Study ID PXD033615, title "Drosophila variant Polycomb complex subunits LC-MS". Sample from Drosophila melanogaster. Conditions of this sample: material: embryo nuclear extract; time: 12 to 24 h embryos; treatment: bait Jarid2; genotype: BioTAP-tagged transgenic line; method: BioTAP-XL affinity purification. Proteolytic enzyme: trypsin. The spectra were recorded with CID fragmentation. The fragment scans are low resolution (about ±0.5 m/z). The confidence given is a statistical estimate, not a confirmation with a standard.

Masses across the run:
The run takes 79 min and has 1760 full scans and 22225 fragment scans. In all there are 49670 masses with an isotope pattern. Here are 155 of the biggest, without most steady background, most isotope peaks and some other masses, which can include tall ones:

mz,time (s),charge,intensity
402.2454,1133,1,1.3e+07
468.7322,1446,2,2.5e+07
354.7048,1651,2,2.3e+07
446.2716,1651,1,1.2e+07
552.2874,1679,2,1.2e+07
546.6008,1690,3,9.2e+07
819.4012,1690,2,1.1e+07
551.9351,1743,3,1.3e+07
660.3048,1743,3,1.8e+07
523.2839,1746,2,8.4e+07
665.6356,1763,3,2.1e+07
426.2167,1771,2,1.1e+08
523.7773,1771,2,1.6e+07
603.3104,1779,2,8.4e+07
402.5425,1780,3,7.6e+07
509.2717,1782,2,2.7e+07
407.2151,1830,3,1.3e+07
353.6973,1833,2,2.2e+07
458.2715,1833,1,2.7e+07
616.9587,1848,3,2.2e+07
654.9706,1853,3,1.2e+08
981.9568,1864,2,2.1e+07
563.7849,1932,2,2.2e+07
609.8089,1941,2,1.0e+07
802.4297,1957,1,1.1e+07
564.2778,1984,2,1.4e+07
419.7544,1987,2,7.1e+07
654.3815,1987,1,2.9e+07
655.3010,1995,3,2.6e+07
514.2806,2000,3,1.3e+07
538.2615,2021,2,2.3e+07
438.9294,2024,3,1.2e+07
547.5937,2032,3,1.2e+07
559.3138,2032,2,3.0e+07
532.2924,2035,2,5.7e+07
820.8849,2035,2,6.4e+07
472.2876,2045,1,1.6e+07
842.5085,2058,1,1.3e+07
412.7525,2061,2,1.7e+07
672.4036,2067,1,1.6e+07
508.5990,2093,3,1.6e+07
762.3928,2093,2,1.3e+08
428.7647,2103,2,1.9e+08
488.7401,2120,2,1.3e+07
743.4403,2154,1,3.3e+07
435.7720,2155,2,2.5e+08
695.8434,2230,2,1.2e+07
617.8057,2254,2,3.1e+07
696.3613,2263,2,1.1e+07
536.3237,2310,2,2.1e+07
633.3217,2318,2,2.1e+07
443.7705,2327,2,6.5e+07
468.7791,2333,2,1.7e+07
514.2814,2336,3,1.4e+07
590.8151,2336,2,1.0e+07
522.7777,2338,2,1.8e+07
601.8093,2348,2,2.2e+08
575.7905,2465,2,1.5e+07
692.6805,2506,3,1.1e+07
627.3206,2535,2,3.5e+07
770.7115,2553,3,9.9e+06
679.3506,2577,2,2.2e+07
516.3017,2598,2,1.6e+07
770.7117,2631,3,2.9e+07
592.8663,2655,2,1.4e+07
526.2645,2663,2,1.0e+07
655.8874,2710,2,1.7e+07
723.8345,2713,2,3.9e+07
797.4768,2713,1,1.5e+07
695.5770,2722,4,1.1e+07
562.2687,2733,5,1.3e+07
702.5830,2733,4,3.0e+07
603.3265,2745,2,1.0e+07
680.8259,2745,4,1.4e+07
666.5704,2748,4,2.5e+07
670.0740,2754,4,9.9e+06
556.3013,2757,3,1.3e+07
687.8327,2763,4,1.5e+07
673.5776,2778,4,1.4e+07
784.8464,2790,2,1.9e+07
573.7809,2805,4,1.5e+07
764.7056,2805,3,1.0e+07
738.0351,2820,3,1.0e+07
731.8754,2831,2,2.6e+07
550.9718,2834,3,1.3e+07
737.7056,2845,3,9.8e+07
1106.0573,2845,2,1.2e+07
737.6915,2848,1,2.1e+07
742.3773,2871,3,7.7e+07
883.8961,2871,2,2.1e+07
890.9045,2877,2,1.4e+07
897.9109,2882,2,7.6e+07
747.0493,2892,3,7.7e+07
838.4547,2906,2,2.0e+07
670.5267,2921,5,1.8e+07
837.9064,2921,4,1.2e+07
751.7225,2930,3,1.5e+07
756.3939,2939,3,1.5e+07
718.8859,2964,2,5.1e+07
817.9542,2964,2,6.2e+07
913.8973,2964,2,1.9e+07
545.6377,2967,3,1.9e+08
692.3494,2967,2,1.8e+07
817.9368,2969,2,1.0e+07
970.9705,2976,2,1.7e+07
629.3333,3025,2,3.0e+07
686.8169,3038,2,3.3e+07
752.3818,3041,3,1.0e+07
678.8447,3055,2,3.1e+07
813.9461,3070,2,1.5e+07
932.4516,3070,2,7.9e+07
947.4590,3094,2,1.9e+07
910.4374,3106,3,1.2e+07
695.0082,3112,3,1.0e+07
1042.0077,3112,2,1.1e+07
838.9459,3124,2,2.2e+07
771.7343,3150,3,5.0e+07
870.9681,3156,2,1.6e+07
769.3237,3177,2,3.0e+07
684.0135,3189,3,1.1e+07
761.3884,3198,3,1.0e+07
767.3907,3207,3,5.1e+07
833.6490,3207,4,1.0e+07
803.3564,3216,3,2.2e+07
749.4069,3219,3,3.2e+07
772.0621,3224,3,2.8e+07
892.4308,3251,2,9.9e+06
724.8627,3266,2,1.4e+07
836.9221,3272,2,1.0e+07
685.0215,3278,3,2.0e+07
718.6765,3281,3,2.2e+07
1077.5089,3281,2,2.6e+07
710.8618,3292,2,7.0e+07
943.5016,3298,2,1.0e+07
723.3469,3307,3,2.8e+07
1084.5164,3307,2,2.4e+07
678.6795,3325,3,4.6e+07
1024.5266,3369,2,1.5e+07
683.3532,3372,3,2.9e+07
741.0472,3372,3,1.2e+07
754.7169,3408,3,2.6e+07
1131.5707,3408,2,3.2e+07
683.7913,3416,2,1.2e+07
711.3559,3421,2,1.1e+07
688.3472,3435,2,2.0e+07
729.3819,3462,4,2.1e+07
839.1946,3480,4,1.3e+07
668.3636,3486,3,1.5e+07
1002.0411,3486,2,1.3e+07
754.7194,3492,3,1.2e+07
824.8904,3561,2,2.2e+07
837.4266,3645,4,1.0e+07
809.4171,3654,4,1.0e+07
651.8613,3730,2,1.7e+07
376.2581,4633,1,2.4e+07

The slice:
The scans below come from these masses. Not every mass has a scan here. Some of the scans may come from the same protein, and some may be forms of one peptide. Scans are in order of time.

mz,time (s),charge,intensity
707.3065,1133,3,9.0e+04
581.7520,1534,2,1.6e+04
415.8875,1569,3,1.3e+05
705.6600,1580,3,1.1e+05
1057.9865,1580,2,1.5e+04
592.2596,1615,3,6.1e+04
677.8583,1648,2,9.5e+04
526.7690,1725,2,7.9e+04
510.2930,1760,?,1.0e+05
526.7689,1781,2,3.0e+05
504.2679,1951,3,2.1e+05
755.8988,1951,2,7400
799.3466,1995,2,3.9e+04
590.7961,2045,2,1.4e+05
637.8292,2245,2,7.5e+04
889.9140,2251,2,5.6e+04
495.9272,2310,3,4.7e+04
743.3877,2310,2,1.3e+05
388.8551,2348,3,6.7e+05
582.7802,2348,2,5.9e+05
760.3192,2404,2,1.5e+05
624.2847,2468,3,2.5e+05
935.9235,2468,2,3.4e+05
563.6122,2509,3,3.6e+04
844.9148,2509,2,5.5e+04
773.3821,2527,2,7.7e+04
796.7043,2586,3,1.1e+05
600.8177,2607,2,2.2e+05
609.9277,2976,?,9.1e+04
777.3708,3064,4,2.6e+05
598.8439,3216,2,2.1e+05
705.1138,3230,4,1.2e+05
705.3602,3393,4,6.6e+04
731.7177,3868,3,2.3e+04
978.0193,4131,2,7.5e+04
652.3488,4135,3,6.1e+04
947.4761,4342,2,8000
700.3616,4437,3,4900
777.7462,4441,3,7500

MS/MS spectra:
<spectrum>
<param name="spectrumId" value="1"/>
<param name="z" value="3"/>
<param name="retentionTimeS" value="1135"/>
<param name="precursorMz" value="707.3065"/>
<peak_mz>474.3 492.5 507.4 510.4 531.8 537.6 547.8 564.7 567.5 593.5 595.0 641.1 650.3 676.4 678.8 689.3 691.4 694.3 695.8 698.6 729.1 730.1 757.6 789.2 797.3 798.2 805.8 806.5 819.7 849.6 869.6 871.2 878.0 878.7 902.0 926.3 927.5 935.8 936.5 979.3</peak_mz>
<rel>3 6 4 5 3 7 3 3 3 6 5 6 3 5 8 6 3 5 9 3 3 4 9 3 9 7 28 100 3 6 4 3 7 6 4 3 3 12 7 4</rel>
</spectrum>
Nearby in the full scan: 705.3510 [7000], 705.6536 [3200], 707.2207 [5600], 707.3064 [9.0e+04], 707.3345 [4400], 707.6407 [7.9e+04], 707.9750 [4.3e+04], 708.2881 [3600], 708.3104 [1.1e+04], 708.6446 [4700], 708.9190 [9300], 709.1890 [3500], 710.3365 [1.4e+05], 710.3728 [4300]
Fragment ions:
* 564.7 = y13^2
* 678.8 = y16^2 +GIG
* 757.6 = y18^2 +GT
* 805.8 = y19^2 +P
* 878.0 = y21^2 +GS
* 935.8 = y22^2 +D
* 797.3 = y19-17^2 or y19-18^2
Hits:
- YSDGSPGTGIGN[+0.9840]GHGGGSGSGANR (0.85)
- YSDGSPGTGIGNGHGGGSGSGAN[+0.9840]R (0.05)
Positional isomers that this scan does not fully resolve.
From: Polycomb protein Su(z)12 (Su(z)12, Q9NJG9)

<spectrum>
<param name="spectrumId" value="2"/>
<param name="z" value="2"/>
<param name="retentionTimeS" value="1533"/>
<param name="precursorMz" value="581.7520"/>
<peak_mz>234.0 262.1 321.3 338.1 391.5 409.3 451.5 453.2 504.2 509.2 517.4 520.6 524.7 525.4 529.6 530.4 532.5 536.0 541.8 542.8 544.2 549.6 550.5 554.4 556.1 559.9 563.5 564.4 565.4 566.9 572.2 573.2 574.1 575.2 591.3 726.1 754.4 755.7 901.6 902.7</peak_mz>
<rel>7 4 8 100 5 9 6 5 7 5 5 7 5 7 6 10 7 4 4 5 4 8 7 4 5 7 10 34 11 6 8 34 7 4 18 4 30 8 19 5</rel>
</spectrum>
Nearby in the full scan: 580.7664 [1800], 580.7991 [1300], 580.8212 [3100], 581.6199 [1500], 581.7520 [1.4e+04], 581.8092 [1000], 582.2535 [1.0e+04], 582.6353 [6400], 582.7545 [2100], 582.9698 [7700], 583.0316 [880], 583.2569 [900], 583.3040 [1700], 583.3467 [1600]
Fragment ions:
* 504.2 = y4
* 591.3 = y5 +S
* 754.4 = y6 +Y
* 901.6 = y7 +M[+15.9949]
* 262.1 = b2 +NF
* 409.3 = b3 +M[+15.9949]
* 572.2 = b4 +Y
* 544.2 = a4
* 573.2 = p-18^2
* 902.7 = y7 iso1
Hits:
- NFM[+15.9949]YSNNTR (0.99)
From: Polycomb protein Su(z)12 (Su(z)12, Q9NJG9)

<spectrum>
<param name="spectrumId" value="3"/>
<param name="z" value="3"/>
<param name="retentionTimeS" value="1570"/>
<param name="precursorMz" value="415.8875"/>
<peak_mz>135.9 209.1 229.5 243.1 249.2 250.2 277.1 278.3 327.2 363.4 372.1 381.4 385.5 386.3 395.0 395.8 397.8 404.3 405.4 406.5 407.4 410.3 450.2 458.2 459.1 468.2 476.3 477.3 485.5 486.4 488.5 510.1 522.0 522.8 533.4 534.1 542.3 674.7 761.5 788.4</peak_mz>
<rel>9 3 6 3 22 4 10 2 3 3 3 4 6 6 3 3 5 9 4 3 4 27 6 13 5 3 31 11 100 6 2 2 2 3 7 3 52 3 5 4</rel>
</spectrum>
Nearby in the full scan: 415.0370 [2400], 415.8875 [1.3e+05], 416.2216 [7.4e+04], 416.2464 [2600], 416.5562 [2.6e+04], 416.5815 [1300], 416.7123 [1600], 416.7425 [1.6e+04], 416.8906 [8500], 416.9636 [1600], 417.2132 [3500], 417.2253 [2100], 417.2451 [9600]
Fragment ions:
* 458.2 = y4
* 761.5 = y7 +SSE
* 381.4 = y7^2
* 277.1 = b2 +YL
* 788.4 = b7
* 476.3 = y9-18^2
* 249.2 = a2
* 485.5 = y9^2 or b4
* 410.3 = p-18^3
* 459.1 = y4 iso1
Hits:
- YLAHSSEPITK (0.50)
From: Brahma associated protein 155 kDa (mor, Q9VF03), if the peptide is right

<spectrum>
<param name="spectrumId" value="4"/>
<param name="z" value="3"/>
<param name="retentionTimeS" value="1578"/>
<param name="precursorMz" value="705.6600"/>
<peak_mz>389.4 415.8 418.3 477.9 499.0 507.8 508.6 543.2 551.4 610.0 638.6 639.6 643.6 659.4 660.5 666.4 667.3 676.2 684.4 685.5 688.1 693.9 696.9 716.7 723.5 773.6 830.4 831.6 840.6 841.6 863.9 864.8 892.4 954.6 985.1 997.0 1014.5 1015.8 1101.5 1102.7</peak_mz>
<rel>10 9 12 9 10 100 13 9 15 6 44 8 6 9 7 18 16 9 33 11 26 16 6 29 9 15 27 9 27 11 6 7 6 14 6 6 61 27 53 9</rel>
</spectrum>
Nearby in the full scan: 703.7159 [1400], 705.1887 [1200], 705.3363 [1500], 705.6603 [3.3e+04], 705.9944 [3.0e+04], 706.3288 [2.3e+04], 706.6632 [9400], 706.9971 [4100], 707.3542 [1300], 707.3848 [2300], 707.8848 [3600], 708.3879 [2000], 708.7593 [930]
Fragment ions:
* 389.4 = y4
* 659.4 = y8
* 773.6 = y10 +GG
* 830.4 = y11 +G
* 415.8 = y11^2
* 1014.5 = y13 +PS
* 507.8 = y13^2
* 610.0 = y15^2 +GM[+15.9949]
* 638.6 = y16^2 +G
* 688.1 = y17^2 +V
* 684.4 = b10
* 840.6 = b12 +GV
* 954.6 = b14 +GG
* 477.9 = b14^2
* 1101.5 = b15 +M[+15.9949]
* 551.4 = b15^2
* 643.6 = b17^2 +PS
* 863.9 = b24^2
* 892.4 = b25^2 +G
* 666.4 = b10-18
* 723.5 = b11-18
* 716.7 = y18^2 or y9
* 685.5 = b10 iso1
* 831.6 = y11 iso1
* 841.6 = b12 iso1
Hits:
- QGGGGGGGGVGVGGM[+15.9949]PSGGGGGGVGNAK (0.90)
From: Discs overgrown protein kinase (dco, O76324)

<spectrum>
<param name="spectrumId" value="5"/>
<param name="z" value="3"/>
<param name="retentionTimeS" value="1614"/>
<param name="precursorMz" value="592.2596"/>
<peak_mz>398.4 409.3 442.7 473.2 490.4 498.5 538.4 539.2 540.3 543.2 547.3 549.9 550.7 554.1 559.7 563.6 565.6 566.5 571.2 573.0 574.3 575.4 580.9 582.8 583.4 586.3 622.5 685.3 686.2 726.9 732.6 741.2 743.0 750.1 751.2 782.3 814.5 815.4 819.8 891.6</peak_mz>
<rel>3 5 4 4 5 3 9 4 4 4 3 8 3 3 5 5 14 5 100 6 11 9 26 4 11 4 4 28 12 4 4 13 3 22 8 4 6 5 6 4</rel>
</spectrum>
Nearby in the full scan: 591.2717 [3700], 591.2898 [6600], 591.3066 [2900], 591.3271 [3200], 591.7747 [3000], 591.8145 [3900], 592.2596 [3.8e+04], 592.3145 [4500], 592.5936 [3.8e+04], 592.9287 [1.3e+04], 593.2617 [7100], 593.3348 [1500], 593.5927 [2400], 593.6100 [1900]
Fragment ions:
* 409.3 = y3 +YAR
* 538.4 = y4 +E
* 685.3 = y5 +M[+15.9949]
* 750.1 = y12^2
* 814.5 = y13^2 +E
* 686.2 = y5 iso1
Hits:
- M[+15.9949]EEDKLEAQM[+15.9949]EYAR (0.99)
From: Protein no-on-transient A (nonA, Q04047)

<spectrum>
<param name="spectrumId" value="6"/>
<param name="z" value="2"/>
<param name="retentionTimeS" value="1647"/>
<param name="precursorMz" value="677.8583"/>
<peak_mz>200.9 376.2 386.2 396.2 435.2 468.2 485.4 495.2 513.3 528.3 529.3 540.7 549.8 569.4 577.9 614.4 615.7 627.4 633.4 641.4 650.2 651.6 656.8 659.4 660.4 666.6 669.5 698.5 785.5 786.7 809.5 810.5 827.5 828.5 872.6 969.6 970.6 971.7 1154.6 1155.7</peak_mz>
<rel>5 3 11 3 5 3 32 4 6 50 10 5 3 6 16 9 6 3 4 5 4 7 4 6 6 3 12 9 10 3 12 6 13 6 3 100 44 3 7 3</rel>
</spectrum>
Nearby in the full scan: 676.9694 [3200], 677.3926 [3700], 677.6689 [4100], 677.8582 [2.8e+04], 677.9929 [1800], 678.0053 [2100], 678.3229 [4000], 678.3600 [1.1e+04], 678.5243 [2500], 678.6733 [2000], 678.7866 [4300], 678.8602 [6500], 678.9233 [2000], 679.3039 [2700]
Fragment ions:
* 528.3 = y4
* 641.4 = y5 +L
* 698.5 = y6 +G
* 785.5 = y7 +S
* 872.6 = y8 +S
* 969.6 = y9 +P
* 485.4 = y9^2
* 1154.6 = y11 +GQ
* 577.9 = y11^2
* 627.4 = y12^2 +V
* 386.2 = b4
* 827.5 = b9
* 809.5 = b9-18
* 529.3 = y4 iso1
* 786.7 = y7 iso1
* 828.5 = b9 iso1
* 970.6 = y9 iso1
* 1155.7 = y11 iso1
Hits:
- TVGQPSSGLPQQR (0.99)
From: Centrosome-associated zinc finger protein Cp190 (Cp190, Q24478)

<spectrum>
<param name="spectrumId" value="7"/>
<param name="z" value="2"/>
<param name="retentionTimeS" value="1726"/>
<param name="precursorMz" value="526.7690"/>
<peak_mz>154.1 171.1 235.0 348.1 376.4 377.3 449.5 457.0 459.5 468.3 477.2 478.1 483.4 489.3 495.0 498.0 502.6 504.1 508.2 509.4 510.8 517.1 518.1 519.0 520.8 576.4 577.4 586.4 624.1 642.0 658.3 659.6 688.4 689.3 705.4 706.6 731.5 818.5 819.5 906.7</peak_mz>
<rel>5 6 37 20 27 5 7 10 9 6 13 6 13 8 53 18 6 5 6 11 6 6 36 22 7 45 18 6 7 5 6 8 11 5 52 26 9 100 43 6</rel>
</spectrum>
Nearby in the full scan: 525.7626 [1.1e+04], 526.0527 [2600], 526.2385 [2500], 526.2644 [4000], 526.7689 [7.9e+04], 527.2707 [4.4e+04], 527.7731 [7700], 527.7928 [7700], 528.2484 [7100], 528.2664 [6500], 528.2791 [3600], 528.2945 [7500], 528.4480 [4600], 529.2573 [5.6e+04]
Fragment ions:
* 376.4 = y3 +TQK
* 489.3 = y4 +I
* 576.4 = y5 +S
* 705.4 = y6 +E
* 818.5 = y7 +L
* 483.4 = y8^2 +M[+15.9949]
* 235.0 = b2 +SM[+15.9949]
* 348.1 = b3 +L
* 477.2 = b4 +E
* 688.4 = y6-17
* 518.1 = p-18^2
* 377.3 = y3 iso1
* 577.4 = y5 iso1
* 689.3 = y6-17 iso1
* 819.5 = y7 iso1
Hits:
- SM[+15.9949]LESITQK (0.99)
From: Polycomb protein Su(z)12 (Su(z)12, Q9NJG9)

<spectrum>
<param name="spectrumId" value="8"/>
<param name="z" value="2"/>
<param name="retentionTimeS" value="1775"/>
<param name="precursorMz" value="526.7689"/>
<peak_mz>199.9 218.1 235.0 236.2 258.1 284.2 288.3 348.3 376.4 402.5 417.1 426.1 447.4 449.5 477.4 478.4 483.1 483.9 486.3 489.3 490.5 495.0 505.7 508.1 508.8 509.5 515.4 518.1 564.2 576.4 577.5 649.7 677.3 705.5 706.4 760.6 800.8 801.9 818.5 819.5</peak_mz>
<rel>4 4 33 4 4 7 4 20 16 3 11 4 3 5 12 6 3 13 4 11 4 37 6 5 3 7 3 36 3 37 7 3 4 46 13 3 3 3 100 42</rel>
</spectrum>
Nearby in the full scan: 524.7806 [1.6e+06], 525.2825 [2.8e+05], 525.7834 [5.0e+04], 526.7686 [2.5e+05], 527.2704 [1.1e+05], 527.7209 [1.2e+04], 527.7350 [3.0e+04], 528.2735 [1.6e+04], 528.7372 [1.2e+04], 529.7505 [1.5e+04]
Same precursor as scan 7. Recurring here: scan 7's b2, b3, b4, y3, y4, y5, y6 and y7.
Fragment ions:
* 376.4 = y3 +TQK
* 489.3 = y4 +I
* 576.4 = y5 +S
* 705.5 = y6 +E
* 818.5 = y7 +L
* 235.0 = b2 +SM[+15.9949]
* 348.3 = b3 +L
* 477.4 = b4 +E
* 564.2 = b5 +S
* 677.3 = b6 +I
* 258.1 = y2-17
* 218.1 = b2-17
* 518.1 = p-18^2
* 490.5 = y4 iso1
* 577.5 = y5 iso1
* 706.4 = y6 iso1
* 819.5 = y7 iso1
Hits:
- SM[+15.9949]LESITQK (0.99)
From: Polycomb protein Su(z)12 (Su(z)12, Q9NJG9)

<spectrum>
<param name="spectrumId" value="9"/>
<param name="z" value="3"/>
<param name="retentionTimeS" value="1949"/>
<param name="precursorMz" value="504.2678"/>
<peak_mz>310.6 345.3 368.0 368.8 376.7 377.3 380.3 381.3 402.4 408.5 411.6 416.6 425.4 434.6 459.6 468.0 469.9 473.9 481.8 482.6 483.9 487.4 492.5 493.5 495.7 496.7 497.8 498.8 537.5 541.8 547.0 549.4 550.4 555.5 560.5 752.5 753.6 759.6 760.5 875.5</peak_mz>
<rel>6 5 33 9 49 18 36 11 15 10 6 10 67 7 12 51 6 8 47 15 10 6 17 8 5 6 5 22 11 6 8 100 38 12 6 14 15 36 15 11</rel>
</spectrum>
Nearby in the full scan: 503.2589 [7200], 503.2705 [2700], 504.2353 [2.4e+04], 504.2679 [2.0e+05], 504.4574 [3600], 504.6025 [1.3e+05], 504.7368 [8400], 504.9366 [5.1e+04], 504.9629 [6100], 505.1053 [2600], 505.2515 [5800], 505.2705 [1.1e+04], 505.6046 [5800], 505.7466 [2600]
Fragment ions:
* 402.4 = y3 +LNR
* 549.4 = y4 +F
* 759.6 = y6 +PI
* 537.5 = b4
* 752.5 = b6 +TN
* 376.7 = b6^2
* 425.4 = b7^2 +P
* 481.8 = b8^2 +I
* 555.5 = b9^2 +F
* 368.0 = b6-18^2
* 380.3 = a3 or y6^2
* 550.4 = y4 iso1
* 760.5 = y6 iso1
Hits:
- NRHETNPIFLNR (0.99)
From: Polycomb protein Su(z)12 (Su(z)12, Q9NJG9)

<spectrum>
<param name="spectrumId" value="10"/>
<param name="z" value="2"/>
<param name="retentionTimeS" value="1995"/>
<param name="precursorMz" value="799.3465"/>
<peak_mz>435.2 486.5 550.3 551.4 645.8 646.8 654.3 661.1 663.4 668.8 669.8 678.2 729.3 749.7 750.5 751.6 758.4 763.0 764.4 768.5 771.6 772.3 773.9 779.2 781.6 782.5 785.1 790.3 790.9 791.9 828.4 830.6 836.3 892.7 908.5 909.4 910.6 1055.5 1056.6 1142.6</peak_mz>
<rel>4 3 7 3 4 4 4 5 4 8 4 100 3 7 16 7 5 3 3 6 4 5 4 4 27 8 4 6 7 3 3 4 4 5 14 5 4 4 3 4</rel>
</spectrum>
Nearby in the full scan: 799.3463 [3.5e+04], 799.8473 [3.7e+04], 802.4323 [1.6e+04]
Fragment ions:
* 435.2 = y3 +M[+15.9949]LR
* 550.3 = y4 +D
* 663.4 = y5 +L
* 750.5 = y6 +S
* 908.5 = y8 +GT
* 1055.5 = y9 +M[+15.9949]
* 1142.6 = y10 +S
* 678.2 = y12^2 +PD
* 668.8 = y12-18^2
* 729.3 = b7-18
* 551.4 = y4 iso1
* 751.6 = y6 iso1
* 909.4 = y8 iso1
* 1056.6 = y9 iso1
Hits:
- ENPDSM[+15.9949]GTSLDM[+15.9949]LR (0.99)
From: Trithorax group protein osa (osa, Q8IN94)

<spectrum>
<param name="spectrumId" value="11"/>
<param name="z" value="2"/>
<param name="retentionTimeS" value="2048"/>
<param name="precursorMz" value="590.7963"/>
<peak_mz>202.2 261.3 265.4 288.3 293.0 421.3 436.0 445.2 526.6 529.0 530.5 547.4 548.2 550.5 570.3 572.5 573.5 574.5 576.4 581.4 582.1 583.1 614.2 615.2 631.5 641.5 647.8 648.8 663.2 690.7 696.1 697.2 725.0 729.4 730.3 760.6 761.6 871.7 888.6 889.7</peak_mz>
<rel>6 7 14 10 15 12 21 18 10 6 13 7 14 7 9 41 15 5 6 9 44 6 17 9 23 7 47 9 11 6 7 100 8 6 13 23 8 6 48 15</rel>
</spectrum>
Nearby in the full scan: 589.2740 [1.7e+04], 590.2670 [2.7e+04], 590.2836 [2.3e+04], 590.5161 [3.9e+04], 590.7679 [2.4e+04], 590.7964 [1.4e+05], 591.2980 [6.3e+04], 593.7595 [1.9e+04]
Fragment ions:
* 288.3 = y2 +LR
* 530.5 = y4 +EL
* 631.5 = y5 +T
* 760.6 = y6 +E
* 888.6 = y7 +Q
* 445.2 = y7^2
* 293.0 = b2 +YE
* 421.3 = b3 +Q
* 550.5 = b4 +E
* 871.7 = y7-17
* 436.0 = y7-18^2
* 265.4 = a2
* 582.1 = p-18^2
* 761.6 = y6 iso1
* 889.7 = y7 iso1
Hits:
- YEQETELLR (0.98)
From: Protein no-on-transient A (nonA, Q04047)

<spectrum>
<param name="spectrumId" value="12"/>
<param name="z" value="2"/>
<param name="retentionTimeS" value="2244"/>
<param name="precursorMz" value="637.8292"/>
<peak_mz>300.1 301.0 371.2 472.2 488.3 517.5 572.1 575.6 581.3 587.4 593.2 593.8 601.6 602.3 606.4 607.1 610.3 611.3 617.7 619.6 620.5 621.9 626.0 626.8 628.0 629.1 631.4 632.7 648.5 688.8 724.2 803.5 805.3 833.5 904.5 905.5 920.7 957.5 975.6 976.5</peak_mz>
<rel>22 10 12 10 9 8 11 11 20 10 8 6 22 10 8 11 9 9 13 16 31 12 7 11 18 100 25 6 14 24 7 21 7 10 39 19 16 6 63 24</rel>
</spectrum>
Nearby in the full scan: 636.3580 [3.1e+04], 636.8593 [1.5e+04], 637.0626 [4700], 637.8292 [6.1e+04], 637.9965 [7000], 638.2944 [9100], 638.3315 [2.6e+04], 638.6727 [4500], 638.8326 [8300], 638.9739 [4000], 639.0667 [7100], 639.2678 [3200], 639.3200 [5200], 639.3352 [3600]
Fragment ions:
* 601.6 = y5
* 803.5 = y7 +DS
* 904.5 = y8 +T
* 975.6 = y9 +A
* 488.3 = y9^2
* 300.1 = b2 +LW
* 371.2 = b3 +A
* 472.2 = b4 +T
* 587.4 = b5 +D
* 957.5 = y9-18
* 629.1 = p-18^2
* 905.5 = y8 iso1
* 976.5 = y9 iso1
Hits:
- LWATDSNQALR (0.99)
From: Transcription initiation factor TFIID subunit 5 (Taf5, P49846)

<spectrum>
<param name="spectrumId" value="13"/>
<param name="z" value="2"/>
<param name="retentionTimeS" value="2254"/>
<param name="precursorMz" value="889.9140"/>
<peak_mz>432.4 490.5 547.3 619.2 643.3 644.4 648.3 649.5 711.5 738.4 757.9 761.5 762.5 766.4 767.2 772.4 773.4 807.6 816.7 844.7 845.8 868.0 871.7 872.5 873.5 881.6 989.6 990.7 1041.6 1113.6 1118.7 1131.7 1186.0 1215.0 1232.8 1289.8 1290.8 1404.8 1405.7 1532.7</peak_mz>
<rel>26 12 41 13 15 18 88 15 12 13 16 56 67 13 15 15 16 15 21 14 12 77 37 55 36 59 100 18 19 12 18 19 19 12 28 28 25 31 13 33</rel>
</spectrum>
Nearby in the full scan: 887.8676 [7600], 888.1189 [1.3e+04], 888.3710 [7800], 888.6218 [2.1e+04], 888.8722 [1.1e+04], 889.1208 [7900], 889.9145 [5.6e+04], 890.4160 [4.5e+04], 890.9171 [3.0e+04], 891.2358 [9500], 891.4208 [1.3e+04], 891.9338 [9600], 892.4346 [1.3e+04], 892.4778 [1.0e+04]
Fragment ions:
* 432.4 = y3 +EQR
* 547.3 = y4 +D
* 648.3 = y5 +T
* 761.5 = y6 +L
* 989.6 = y8 +VE
* 1118.7 = y9 +E
* 1289.8 = y11 +GN
* 1404.8 = y12 +D
* 738.4 = y13^2 +A
* 1532.7 = y14 +G
* 767.2 = y14^2
* 816.7 = y15^2 +V
* 490.5 = b5
* 1131.7 = b11
* 807.6 = y15-18^2
* 643.3 = b7-18
* 644.4 = b7-17
* 772.4 = b8-18
* 773.4 = b8-17
* 1113.6 = b11-18
* 872.5 = b9-17 or y7-18
* 1232.8 = y10 or b12
* 649.5 = y5 iso1
* 990.7 = y8 iso1
* 1290.8 = y11 iso1
* 1405.7 = y12 iso1
Hits:
- FVGADGNEVELTDEQR (0.99)
From: Centrosome-associated zinc finger protein Cp190 (Cp190, Q24478)

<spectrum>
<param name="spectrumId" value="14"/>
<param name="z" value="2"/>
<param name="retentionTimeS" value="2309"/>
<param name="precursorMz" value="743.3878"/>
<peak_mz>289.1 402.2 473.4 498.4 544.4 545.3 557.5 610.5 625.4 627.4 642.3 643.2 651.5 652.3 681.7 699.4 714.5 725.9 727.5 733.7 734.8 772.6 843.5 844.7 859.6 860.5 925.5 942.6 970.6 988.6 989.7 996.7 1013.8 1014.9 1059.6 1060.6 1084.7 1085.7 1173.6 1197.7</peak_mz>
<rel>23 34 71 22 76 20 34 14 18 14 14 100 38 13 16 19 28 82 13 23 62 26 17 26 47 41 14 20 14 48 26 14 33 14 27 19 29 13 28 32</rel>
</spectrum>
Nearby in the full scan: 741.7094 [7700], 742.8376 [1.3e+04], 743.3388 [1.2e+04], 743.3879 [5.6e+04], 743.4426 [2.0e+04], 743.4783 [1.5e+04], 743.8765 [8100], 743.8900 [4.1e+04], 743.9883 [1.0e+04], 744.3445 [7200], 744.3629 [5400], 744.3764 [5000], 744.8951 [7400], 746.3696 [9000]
Fragment ions:
* 402.2 = y3 +LNR
* 473.4 = y4 +A
* 544.4 = y5 +A
* 772.6 = y7 +EV
* 859.6 = y8 +S
* 988.6 = y9 +E
* 1059.6 = y10 +A
* 1173.6 = y11 +N
* 651.5 = y12^2 +Q
* 498.4 = b5
* 627.4 = b6 +E
* 714.5 = b7 +S
* 843.5 = b8 +E
* 942.6 = b9 +V
* 1084.7 = b11 +AA
* 1197.7 = b12 +L
* 625.4 = y6-18
* 970.6 = y9-18
* 925.5 = b9-17
* 734.8 = p-18^2
* 545.3 = y5 iso1
* 989.7 = y9 iso1
* 1060.6 = y10 iso1
* 1085.7 = b11 iso1
Hits:
- ALQNAESEVAALNR (0.99)
From: Tropomyosin-1, isoforms 33/34 (Tm1, P49455)

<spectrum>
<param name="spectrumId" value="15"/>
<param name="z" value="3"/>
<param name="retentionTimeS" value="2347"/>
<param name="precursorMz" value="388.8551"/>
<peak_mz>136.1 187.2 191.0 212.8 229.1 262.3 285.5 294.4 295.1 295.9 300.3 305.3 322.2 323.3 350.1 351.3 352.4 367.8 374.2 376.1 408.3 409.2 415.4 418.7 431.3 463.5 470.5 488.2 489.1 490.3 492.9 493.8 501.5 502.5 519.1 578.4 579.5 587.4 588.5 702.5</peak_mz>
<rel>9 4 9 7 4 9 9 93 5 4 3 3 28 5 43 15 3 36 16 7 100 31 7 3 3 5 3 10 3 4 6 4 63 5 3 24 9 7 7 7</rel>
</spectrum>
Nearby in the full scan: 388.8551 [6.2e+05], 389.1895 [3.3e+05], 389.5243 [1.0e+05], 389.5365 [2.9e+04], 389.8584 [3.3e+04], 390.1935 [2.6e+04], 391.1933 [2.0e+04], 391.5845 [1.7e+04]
Fragment ions:
* 431.3 = y3 +M[+15.9949]HK
* 488.2 = y4 +G
* 587.4 = y5 +V
* 294.4 = y5^2
* 702.5 = y6 +D
* 408.3 = y7^2 +L
* 501.5 = y8^2 +W
* 350.1 = b2 +YW
* 578.4 = b4 +LD
* 367.8 = b6^2 +VG
* 322.2 = a2
* 136.1 = immonium Y
* 351.3 = b2 iso1
* 489.1 = y4 iso1
* 579.5 = b4 iso1
Hits:
- YWLDVGM[+15.9949]HK (0.98)
From: Polycomb protein Su(z)12 (Su(z)12, Q9NJG9)

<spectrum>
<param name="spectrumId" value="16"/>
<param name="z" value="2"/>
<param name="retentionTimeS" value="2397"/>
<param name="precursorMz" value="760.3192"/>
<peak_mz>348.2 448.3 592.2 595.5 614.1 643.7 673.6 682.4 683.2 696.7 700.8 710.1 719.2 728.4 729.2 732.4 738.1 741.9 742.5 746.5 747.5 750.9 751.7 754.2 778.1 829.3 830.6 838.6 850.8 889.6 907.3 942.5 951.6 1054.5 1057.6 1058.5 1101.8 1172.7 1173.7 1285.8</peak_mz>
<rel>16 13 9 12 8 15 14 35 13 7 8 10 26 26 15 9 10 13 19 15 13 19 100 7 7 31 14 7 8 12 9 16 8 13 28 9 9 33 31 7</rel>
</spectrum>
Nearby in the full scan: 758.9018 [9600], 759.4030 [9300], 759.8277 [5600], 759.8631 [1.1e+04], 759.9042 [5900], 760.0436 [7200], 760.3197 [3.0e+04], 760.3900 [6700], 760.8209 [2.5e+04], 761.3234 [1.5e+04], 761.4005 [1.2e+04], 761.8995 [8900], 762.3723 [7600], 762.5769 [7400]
Fragment ions:
* 448.3 = y4
* 595.5 = y5 +F
* 682.4 = y6 +S
* 829.3 = y7 +M[+15.9949]
* 942.5 = y8 +I
* 1057.6 = y9 +D
* 1172.7 = y10 +D
* 1285.8 = y11 +I
* 348.2 = b3 +M[+15.9949]SI
* 838.6 = b7
* 1054.5 = b9-18
* 751.7 = p-18^2
* 683.2 = y6 iso1
* 1058.5 = y9 iso1
* 1173.7 = y10 iso1
Hits:
- M[+15.9949]SIDDIM[+15.9949]SFGDEK (0.99)
From: Brahma associated protein 155 kDa (mor, Q9VF03)

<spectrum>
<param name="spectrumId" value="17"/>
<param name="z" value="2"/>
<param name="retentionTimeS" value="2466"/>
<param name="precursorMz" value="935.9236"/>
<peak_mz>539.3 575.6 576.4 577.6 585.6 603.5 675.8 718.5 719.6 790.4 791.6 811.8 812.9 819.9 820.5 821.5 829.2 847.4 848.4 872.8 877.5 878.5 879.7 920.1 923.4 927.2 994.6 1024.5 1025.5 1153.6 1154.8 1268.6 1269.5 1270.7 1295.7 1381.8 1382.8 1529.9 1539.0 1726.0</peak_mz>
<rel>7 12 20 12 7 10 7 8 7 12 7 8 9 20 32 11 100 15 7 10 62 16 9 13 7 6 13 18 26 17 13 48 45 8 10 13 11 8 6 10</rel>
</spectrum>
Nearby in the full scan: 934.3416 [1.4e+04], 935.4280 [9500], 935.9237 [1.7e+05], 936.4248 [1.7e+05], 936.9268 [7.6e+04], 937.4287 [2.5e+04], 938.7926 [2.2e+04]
Fragment ions:
* 576.4 = y5
* 790.4 = y7 +DV
* 877.5 = y8 +S
* 1024.5 = y9 +F
* 1153.6 = y10 +E
* 1268.6 = y11 +D
* 1381.8 = y12 +I
* 829.2 = y14^2 +QM[+15.9949]
* 603.5 = b5
* 718.5 = b6 +D
* 847.4 = b7 +E
* 994.6 = b8 +F
* 1295.7 = b11 +SDV
* 1539.0 = b13 +NE
* 585.6 = b5-18
* 927.2 = p-18^2
* 791.6 = y7 iso1
* 848.4 = b7 iso1
* 878.5 = y8 iso1
* 1154.8 = y10 iso1
* 1269.5 = y11 iso1
* 1382.8 = y12 iso1
Hits:
- TIQM[+15.9949]IDEFSDVNEGEK (0.99)
From: Polycomb protein Su(z)12 (Su(z)12, Q9NJG9)

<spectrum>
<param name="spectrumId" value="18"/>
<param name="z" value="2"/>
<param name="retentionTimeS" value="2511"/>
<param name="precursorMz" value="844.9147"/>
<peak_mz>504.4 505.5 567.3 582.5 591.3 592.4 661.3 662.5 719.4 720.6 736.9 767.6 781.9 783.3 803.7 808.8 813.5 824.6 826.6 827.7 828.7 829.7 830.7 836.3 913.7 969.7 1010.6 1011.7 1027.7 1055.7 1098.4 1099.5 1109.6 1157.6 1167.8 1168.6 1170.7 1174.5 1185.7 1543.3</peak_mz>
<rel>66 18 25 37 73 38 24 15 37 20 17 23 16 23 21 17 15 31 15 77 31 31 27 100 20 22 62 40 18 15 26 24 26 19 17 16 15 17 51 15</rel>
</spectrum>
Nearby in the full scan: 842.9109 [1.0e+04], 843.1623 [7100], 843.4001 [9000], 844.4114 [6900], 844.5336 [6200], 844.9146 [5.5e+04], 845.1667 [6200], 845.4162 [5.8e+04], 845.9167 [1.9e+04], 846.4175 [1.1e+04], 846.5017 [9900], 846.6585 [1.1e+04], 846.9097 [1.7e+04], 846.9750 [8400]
Fragment ions:
* 504.4 = y4
* 591.3 = y5 +S
* 719.4 = y6 +Q
* 1010.6 = y8 +YQ
* 1109.6 = y9 +V
* 1098.4 = b9
* 1185.7 = b10 +S
* 661.3 = b6-18
* 1157.6 = a10
* 836.3 = p-18^2
* 505.5 = y4 iso1
* 592.4 = y5 iso1
* 1011.7 = y8 iso1
Hits:
- SLTYDVYQQSPM[+15.9949]LK (0.90)
From: Polycomb protein Su(z)12 (Su(z)12, Q9NJG9)

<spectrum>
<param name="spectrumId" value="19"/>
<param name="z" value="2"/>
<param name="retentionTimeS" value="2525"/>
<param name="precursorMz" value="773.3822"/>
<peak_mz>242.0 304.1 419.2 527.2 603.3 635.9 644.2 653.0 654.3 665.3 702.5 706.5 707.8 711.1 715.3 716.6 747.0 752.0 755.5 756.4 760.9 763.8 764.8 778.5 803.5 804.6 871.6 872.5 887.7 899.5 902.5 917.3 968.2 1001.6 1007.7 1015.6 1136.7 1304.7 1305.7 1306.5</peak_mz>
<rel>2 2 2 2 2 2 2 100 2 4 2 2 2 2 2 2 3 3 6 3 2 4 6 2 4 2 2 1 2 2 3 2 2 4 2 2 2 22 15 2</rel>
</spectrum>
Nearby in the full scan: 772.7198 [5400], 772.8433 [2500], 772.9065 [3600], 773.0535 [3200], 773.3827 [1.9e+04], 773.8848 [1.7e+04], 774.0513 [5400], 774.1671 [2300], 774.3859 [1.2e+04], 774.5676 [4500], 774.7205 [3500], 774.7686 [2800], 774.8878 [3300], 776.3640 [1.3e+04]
Fragment ions:
* 304.1 = y2 +ER
* 419.2 = y3 +D
* 665.3 = y5 +FV
* 1304.7 = y11
* 716.6 = y12^2 +Q
* 242.0 = b2 +IQ
* 653.0 = y11^2 or b6
* 1305.7 = y11 iso1
Hits:
- IQPAENDIFVDER (0.99)
From: Trithorax group protein osa (osa, Q8IN94)

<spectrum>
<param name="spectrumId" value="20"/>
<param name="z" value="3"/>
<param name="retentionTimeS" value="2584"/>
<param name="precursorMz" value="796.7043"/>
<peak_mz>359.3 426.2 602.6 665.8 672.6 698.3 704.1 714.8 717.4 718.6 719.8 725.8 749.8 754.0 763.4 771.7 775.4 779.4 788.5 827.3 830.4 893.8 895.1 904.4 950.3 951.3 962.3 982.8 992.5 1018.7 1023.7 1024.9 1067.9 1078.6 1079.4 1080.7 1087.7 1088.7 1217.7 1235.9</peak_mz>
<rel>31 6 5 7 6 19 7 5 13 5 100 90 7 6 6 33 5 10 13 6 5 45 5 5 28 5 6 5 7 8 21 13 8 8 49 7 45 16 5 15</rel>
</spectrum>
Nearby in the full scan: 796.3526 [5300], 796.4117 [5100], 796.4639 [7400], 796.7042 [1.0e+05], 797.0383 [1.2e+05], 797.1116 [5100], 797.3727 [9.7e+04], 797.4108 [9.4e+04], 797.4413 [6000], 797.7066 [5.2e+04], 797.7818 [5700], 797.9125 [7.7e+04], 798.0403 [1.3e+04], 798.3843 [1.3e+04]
Fragment ions:
* 698.3 = y12^2
* 771.7 = y13^2 +F
* 893.8 = y15^2 +DE
* 950.3 = y16^2 +I
* 1023.7 = y17^2 +M[+15.9949]
* 1087.7 = y18^2 +Q
* 725.8 = y18^3
* 775.4 = y6-18
* 1078.6 = y18-18^2
* 830.4 = b7-17
Hits:
- TIQM[+15.9949]IDEFSDVNEGEKELM[+15.9949]K (0.90)
From: Polycomb protein Su(z)12 (Su(z)12, Q9NJG9)

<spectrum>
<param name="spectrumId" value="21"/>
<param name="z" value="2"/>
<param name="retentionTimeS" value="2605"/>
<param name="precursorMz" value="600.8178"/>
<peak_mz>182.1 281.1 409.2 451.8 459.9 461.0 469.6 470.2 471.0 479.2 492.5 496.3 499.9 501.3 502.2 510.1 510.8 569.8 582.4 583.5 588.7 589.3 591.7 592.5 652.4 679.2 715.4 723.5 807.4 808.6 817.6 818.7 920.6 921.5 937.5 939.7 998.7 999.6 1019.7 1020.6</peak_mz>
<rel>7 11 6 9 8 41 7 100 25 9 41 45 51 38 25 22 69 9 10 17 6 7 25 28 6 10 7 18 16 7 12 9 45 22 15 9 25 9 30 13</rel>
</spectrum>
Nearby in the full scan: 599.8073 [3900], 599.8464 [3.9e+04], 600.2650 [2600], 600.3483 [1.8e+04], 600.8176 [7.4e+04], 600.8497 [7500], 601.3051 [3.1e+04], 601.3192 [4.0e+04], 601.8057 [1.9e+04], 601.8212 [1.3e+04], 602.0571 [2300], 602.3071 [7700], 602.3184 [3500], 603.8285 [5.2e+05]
Fragment ions:
* 182.1 = y1 +Y
* 281.1 = y2 +V
* 998.7 = y8
* 499.9 = y8^2
* 679.2 = b6
* 807.4 = b7 +Q
* 920.6 = b8 +I
* 461.0 = b8^2
* 1019.7 = b9 +V
* 591.7 = p-18^2
* 808.6 = b7 iso1
* 921.5 = b8 iso1
* 999.6 = y8 iso1
* 1020.6 = b9 iso1
Hits:
- TTPEHIQIVY (0.98)
From: Polycomb protein Su(z)12 (Su(z)12, Q9NJG9)

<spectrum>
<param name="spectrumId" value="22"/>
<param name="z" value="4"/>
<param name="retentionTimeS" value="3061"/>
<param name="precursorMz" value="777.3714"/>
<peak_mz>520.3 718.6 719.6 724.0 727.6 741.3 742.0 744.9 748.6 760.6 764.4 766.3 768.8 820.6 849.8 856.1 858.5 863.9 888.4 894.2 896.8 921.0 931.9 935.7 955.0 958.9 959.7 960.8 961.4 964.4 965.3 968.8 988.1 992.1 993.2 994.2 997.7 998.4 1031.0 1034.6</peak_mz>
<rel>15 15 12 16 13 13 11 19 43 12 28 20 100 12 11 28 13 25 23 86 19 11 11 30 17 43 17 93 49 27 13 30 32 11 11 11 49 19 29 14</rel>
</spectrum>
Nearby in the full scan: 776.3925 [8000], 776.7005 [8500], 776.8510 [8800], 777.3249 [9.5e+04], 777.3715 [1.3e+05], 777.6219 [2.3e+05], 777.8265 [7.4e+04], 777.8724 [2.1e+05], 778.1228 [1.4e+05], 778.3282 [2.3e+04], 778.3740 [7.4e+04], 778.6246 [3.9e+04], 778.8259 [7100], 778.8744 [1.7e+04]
Fragment ions: none made
Hits: no confident match

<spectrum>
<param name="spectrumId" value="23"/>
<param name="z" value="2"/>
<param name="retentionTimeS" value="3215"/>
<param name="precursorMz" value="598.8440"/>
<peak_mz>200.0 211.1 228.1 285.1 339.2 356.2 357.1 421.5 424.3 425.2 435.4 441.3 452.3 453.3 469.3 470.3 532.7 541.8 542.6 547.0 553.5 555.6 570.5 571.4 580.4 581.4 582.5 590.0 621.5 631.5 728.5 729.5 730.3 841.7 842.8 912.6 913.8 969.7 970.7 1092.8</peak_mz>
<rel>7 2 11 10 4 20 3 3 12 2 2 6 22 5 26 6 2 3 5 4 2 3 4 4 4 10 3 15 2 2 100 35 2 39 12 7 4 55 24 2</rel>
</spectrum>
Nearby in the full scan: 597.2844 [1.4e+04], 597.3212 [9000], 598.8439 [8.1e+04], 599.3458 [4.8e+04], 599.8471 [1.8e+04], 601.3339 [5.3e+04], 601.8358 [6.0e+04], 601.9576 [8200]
Fragment ions:
* 631.5 = y5
* 728.5 = y6 +P
* 841.7 = y7 +L
* 421.5 = y7^2
* 912.6 = y8 +A
* 969.7 = y9 +G
* 541.8 = y10^2 +L
* 228.1 = b2 +NL
* 285.1 = b3 +G
* 356.2 = b4 +A
* 469.3 = b5 +L
* 211.1 = b2-17
* 339.2 = b4-17
* 452.3 = b5-17
* 200.0 = a2
* 441.3 = a5
* 590.0 = p-18^2
* 357.1 = b4 iso1
* 453.3 = b5-17 iso1
* 470.3 = b5 iso1
* 729.5 = y6 iso1
* 842.8 = y7 iso1
* 970.7 = y9 iso1
Hits:
- NLGALPWQGLK (0.99)
From: Discs overgrown protein kinase (dco, O76324)

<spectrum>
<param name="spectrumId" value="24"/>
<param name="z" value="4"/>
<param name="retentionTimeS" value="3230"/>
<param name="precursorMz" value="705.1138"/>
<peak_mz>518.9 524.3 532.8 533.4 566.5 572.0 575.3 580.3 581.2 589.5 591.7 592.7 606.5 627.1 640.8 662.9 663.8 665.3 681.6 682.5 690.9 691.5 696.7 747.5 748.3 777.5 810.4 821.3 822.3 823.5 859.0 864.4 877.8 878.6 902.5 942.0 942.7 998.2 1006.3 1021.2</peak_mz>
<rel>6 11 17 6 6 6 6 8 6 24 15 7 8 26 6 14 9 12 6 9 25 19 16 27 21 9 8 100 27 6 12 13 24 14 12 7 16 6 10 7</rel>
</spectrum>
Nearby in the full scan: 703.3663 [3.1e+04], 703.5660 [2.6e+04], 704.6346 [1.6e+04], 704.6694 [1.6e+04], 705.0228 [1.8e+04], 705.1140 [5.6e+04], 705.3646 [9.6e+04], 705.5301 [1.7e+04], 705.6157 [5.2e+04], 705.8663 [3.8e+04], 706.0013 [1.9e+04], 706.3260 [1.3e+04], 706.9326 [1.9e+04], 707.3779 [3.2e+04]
Fragment ions:
* 777.5 = y6
* 627.1 = y10^2
* 690.9 = y11^2 +Q
* 747.5 = y12^2 +L
* 821.3 = y13^2 +F
* 877.8 = y14^2 +L
* 942.0 = y15^2 +E
* 1006.3 = y16^2 +Q
* 864.4 = y21^3
* 532.8 = b9^2
* 589.5 = b10^2 +L
* 662.9 = b11^2 +F
* 1021.2 = b17^2
Hits:
- LNGHQQEQELFLQAFEKPTQIYR (0.99)
From: Polycomb protein Su(z)12 (Su(z)12, Q9NJG9)

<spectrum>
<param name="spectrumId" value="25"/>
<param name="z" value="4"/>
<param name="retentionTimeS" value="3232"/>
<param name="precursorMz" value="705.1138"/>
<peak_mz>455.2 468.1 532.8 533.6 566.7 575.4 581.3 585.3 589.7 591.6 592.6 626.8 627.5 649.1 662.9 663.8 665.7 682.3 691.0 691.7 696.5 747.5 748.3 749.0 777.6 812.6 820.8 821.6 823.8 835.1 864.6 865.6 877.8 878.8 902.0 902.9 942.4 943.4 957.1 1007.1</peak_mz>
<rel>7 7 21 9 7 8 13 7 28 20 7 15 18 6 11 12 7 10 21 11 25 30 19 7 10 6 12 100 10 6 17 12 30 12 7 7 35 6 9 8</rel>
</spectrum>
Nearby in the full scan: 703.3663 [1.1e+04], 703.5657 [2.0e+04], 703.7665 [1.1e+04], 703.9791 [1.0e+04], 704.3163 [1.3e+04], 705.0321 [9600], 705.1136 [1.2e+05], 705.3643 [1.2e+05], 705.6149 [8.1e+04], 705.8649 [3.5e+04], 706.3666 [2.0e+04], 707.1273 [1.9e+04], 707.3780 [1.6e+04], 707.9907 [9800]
Same precursor as scan 24 and at about the same time. Shared peaks include that scan's b11^2, y6, y10^2, y11^2, y12^2, y13^2, y14^2 and y15^2.
Fragment ions:
* 777.6 = y6
* 626.8 = y10^2
* 691.0 = y11^2 +Q
* 747.5 = y12^2 +L
* 820.8 = y13^2 +F
* 877.8 = y14^2 +L
* 942.4 = y15^2 +E
* 532.8 = b9^2
* 662.9 = b11^2 +LF
* 957.1 = b16^2
Hits:
- LNGHQQEQELFLQAFEKPTQIYR (0.99)
From: Polycomb protein Su(z)12 (Su(z)12, Q9NJG9)

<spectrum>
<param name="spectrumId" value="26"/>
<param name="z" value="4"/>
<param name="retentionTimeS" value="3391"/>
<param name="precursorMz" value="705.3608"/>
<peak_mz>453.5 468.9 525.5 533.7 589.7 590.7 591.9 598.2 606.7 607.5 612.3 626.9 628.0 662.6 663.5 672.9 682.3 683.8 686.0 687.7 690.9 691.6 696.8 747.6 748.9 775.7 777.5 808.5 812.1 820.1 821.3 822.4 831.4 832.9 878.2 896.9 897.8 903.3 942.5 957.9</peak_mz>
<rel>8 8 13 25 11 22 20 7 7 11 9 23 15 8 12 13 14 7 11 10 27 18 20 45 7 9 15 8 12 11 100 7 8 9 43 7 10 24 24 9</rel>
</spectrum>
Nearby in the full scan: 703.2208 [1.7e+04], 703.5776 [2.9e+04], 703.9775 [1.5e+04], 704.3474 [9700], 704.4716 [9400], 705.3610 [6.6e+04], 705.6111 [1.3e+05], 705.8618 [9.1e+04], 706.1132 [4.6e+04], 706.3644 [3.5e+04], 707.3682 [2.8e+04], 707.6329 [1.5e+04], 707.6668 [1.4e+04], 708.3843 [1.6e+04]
Against scan 24, the neutral mass is about 0.99 Da heavier. Shared peaks include scan 24's b10^2, y6, y10^2, y11^2, y12^2, y13^2 and y15^2.
Fragment ions:
* 777.5 = y6
* 453.5 = y7^2 +K
* 626.9 = y10^2 +AFE
* 690.9 = y11^2 +Q
* 747.6 = y12^2 +L
* 821.3 = y13^2 +F
* 942.5 = y15^2 +EL
* 808.5 = b7
* 468.9 = b8^2 +Q
* 589.7 = b10^2 +EL
* 663.5 = b11^2 +F
* 957.9 = b16^2
Hits:
- LN[+0.9840]GHQQEQELFLQAFEKPTQIYR (0.65)
- LNGHQQ[+0.9840]EQELFLQAFEKPTQIYR (0.05)
- LNGHQ[+0.9840]QEQELFLQAFEKPTQIYR (0.05)
Positional isomers that this scan does not fully resolve.
From: Polycomb protein Su(z)12 (Su(z)12, Q9NJG9), if the peptide is right

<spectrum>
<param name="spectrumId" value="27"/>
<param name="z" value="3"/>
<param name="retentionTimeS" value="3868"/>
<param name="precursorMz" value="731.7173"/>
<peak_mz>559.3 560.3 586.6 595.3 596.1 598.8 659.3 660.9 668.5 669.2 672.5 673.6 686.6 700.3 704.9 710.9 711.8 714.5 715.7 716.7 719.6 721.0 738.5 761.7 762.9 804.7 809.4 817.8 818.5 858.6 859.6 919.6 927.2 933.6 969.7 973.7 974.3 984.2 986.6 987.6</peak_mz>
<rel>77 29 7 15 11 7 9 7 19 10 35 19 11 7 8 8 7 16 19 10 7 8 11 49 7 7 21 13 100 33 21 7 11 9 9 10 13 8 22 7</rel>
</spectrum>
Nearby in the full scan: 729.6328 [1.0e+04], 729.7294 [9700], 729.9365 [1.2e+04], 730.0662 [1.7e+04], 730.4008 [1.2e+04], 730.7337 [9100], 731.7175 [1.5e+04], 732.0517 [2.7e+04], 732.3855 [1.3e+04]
Fragment ions:
* 559.3 = y5
* 672.5 = y6 +L
* 858.6 = y7 +W
* 986.6 = y8 +Q
* 738.5 = b6
* 668.5 = b12^2
* 761.7 = b13^2 +W
* 973.7 = b17^2
* 719.6 = y13-18^2
* 560.3 = y5 iso1
* 673.6 = y6 iso1
* 859.6 = y7 iso1
* 987.6 = y8 iso1
Hits:
- THALEWPSLTAQWLPDVTK (0.90)
From: Chromatin assembly factor 1 p55 subunit (Caf1-55, Q24572)

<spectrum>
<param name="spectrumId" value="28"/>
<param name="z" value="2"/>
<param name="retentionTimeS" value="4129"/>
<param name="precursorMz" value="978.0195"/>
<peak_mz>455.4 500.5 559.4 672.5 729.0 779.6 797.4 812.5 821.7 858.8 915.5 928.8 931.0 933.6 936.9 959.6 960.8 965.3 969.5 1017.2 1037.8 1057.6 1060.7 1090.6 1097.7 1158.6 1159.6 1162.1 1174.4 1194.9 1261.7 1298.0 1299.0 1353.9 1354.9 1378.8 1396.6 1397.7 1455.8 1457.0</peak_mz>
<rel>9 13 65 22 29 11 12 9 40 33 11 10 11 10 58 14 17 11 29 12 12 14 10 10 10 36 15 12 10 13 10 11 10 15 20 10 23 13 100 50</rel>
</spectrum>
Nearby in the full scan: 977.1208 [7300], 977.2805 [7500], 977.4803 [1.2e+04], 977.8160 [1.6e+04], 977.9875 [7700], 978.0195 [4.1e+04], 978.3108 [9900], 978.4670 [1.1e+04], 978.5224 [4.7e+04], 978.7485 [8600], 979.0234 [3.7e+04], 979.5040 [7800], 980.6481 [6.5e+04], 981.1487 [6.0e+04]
Against scan 27, the neutral mass is about 238.11 Da lighter. Recurring here: scan 27's y5, y6 and y7. Moved by the same mass: scan 27's b6 to 500.5 (b4 here).
Fragment ions:
* 559.4 = y5
* 672.5 = y6 +L
* 858.8 = y7 +W
* 1057.6 = y9 +AQ
* 1158.6 = y10 +T
* 1455.8 = y13 +PSL
* 821.7 = y14^2 +W
* 500.5 = b4
* 797.4 = b7 +PSL
* 1097.7 = b10 +TAQ
* 1396.6 = b12 +WL
* 779.6 = b7-18
* 1378.8 = b12-18
* 1159.6 = y10 iso1
* 1397.7 = b12 iso1
* 1457.0 = y13 iso1
Hits:
- ALEWPSLTAQWLPDVTK (0.99)
From: Chromatin assembly factor 1 p55 subunit (Caf1-55, Q24572)

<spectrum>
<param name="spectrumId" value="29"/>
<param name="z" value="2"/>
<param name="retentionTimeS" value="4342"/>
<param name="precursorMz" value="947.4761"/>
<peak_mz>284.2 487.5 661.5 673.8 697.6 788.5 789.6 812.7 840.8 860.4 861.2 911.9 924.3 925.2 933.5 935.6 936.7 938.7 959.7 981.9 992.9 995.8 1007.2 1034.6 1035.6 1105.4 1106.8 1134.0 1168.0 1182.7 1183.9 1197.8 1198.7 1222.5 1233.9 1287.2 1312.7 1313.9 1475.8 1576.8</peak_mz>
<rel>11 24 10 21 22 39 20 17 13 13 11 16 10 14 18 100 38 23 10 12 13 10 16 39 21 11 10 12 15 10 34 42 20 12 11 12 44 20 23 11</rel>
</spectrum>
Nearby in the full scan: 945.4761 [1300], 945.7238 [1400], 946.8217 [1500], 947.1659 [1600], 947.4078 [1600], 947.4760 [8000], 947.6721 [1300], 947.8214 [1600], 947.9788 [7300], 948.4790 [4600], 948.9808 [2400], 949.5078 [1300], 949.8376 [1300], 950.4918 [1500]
Fragment ions:
* 487.5 = y4
* 788.5 = y6 +DW
* 935.6 = y7 +F
* 1034.6 = y8 +V
* 1197.8 = y9 +Y
* 1312.7 = y10 +D
* 1475.8 = y11 +Y
* 1576.8 = y12 +T
* 697.6 = b6
* 860.4 = b7 +Y
* 938.7 = p-18^2
* 789.6 = y6 iso1
* 936.7 = y7 iso1
* 1035.6 = y8 iso1
* 1198.7 = y9 iso1
* 1313.9 = y10 iso1
Hits:
- LGFTYDYVFDWNLLK (0.99)
From: Discs overgrown protein kinase (dco, O76324)

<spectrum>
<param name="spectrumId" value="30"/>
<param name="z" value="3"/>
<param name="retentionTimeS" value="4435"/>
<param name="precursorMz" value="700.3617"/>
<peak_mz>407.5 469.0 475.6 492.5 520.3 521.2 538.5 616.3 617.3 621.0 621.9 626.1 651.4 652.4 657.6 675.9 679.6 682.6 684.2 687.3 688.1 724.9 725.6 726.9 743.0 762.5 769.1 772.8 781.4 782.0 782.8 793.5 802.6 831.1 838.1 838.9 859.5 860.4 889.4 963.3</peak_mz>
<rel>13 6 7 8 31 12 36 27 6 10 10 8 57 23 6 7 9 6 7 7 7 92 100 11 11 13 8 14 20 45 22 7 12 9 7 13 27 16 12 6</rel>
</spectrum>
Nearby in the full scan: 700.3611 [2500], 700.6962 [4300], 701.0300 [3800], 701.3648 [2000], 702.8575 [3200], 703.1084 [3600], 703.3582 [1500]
Fragment ions:
* 616.3 = y4
* 687.3 = y5 +A
* 802.6 = y6 +D
* 859.5 = y7 +G
* 724.9 = y12^2
* 781.4 = y13^2 +L
* 838.1 = y14^2 +L
* 626.1 = y16^3 +VT
* 538.5 = b5
* 651.4 = b6 +L
* 621.0 = b11^2
* 963.3 = b17^2
* 520.3 = b5-18
* 521.2 = b5-18 iso1
* 617.3 = y4 iso1
* 652.4 = b6 iso1
* 860.4 = y7 iso1
Hits:
- [-17.0265]-QIVTLLPEHLLGDAFM[+15.9949]M[+15.9949]R (0.99)
From: ATP-dependent chromatin assembly factor large subunit (Acf, Q9V9T4)

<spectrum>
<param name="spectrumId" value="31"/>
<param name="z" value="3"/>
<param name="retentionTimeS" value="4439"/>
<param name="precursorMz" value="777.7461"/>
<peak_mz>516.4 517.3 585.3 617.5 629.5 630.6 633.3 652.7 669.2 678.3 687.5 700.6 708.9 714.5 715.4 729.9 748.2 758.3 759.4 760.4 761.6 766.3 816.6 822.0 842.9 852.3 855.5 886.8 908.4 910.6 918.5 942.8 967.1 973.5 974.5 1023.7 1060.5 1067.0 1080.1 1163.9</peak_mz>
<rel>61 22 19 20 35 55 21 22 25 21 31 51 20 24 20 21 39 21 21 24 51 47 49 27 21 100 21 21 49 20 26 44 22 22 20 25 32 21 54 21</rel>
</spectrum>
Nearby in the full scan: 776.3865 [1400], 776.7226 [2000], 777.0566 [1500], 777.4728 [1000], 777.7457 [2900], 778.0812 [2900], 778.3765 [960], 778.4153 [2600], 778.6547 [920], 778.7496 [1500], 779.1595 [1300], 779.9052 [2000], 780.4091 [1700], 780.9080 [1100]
Fragment ions:
* 516.4 = y4
* 629.5 = y5 +I
* 700.6 = y6 +A
* 942.8 = y8 +NQ
* 585.3 = y10^2 +LL
* 766.3 = y13^2 +SFE
* 816.6 = b15^2
* 852.3 = b16^2 +A
* 908.4 = b17^2 +I
* 517.3 = y4 iso1
Hits:
- LSSPSAQESFELLNQAIEVLR (0.90)
From: Nuclear pore complex protein Nup88 (mbo, Q9GYU8)

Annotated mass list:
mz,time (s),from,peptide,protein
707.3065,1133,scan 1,YSDGSPGTGIGN[+0.9840]GHGGGSGSGANR (site uncertain),Su(z)12
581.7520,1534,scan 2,NFM[+15.9949]YSNNTR,Su(z)12
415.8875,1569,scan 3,YLAHSSEPITK (uncertain),"mor, if the peptide is right"
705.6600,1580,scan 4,QGGGGGGGGVGVGGM[+15.9949]PSGGGGGGVGNAK,dco
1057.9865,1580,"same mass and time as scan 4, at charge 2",QGGGGGGGGVGVGGM[+15.9949]PSGGGGGGVGNAK,dco
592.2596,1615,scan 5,M[+15.9949]EEDKLEAQM[+15.9949]EYAR,nonA
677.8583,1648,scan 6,TVGQPSSGLPQQR,Cp190
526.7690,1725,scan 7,SM[+15.9949]LESITQK,Su(z)12
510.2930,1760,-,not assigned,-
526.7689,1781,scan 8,SM[+15.9949]LESITQK,Su(z)12
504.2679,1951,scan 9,NRHETNPIFLNR,Su(z)12
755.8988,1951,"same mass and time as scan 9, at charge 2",NRHETNPIFLNR,Su(z)12
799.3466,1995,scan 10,ENPDSM[+15.9949]GTSLDM[+15.9949]LR,osa
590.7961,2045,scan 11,YEQETELLR,nonA
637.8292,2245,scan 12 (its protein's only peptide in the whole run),LWATDSNQALR,Taf5 (rests on one peptide)
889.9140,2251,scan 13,FVGADGNEVELTDEQR,Cp190
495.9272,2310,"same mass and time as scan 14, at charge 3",ALQNAESEVAALNR,Tm1
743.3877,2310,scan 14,ALQNAESEVAALNR,Tm1
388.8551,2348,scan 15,YWLDVGM[+15.9949]HK,Su(z)12
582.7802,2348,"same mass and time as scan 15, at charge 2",YWLDVGM[+15.9949]HK,Su(z)12
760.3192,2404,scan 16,M[+15.9949]SIDDIM[+15.9949]SFGDEK,mor
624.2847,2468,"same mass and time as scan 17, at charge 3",TIQM[+15.9949]IDEFSDVNEGEK,Su(z)12
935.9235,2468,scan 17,TIQM[+15.9949]IDEFSDVNEGEK,Su(z)12
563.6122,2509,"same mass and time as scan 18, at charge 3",SLTYDVYQQSPM[+15.9949]LK,Su(z)12
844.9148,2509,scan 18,SLTYDVYQQSPM[+15.9949]LK,Su(z)12
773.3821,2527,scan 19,IQPAENDIFVDER,osa
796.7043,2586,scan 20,TIQM[+15.9949]IDEFSDVNEGEKELM[+15.9949]K,Su(z)12
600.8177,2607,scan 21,TTPEHIQIVY,Su(z)12
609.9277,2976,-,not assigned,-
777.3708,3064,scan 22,not assigned,-
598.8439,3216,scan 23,NLGALPWQGLK,dco
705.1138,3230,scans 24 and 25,LNGHQQEQELFLQAFEKPTQIYR,Su(z)12
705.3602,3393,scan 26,LN[+0.9840]GHQQEQELFLQAFEKPTQIYR (uncertain),"Su(z)12, if the peptide is right"
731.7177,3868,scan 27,THALEWPSLTAQWLPDVTK,Caf1-55
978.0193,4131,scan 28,ALEWPSLTAQWLPDVTK,Caf1-55
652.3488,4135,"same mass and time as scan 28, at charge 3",ALEWPSLTAQWLPDVTK,Caf1-55
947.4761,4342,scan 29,LGFTYDYVFDWNLLK,dco
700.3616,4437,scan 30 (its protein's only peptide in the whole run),[-17.0265]-QIVTLLPEHLLGDAFM[+15.9949]M[+15.9949]R,Acf (rests on one peptide)
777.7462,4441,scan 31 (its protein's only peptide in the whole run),LSSPSAQESFELLNQAIEVLR,mbo (rests on one peptide)

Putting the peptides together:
- Scans 1, 2, 7, 8, 9, 15, 17, 18, 20, 21, 24 and 25: 10 peptides of Polycomb protein Su(z)12 (Su(z)12, Q9NJG9). These scans cover residues 48-70, 74-85, 108-116, 309-322, 384-402, 560-579, 669-677 and 815-838 of its 900 residues. Scan 26 may belong here too.
- Scans 4, 23 and 29: 3 peptides of Discs overgrown protein kinase (dco, O76324). These scans cover residues 207-217, 280-294 and 413-440 of its 440 residues.
- Scans 5 and 11: 2 peptides of Protein no-on-transient A (nonA, Q04047). These scans cover residues 520-542 of its 700 residues.
- Scans 6 and 13: 2 peptides of Centrosome-associated zinc finger protein Cp190 (Cp190, Q24478). These scans cover residues 145-157 and 669-684 of its 1096 residues.
- Scans 10 and 19: 2 peptides of Trithorax group protein osa (osa, Q8IN94). These scans cover residues 1975-1987 and 2439-2452 of its 2716 residues.
- Scans 27 and 28: 2 peptides of Chromatin assembly factor 1 p55 subunit (Caf1-55, Q24572). These scans cover residues 41-59 of its 430 residues.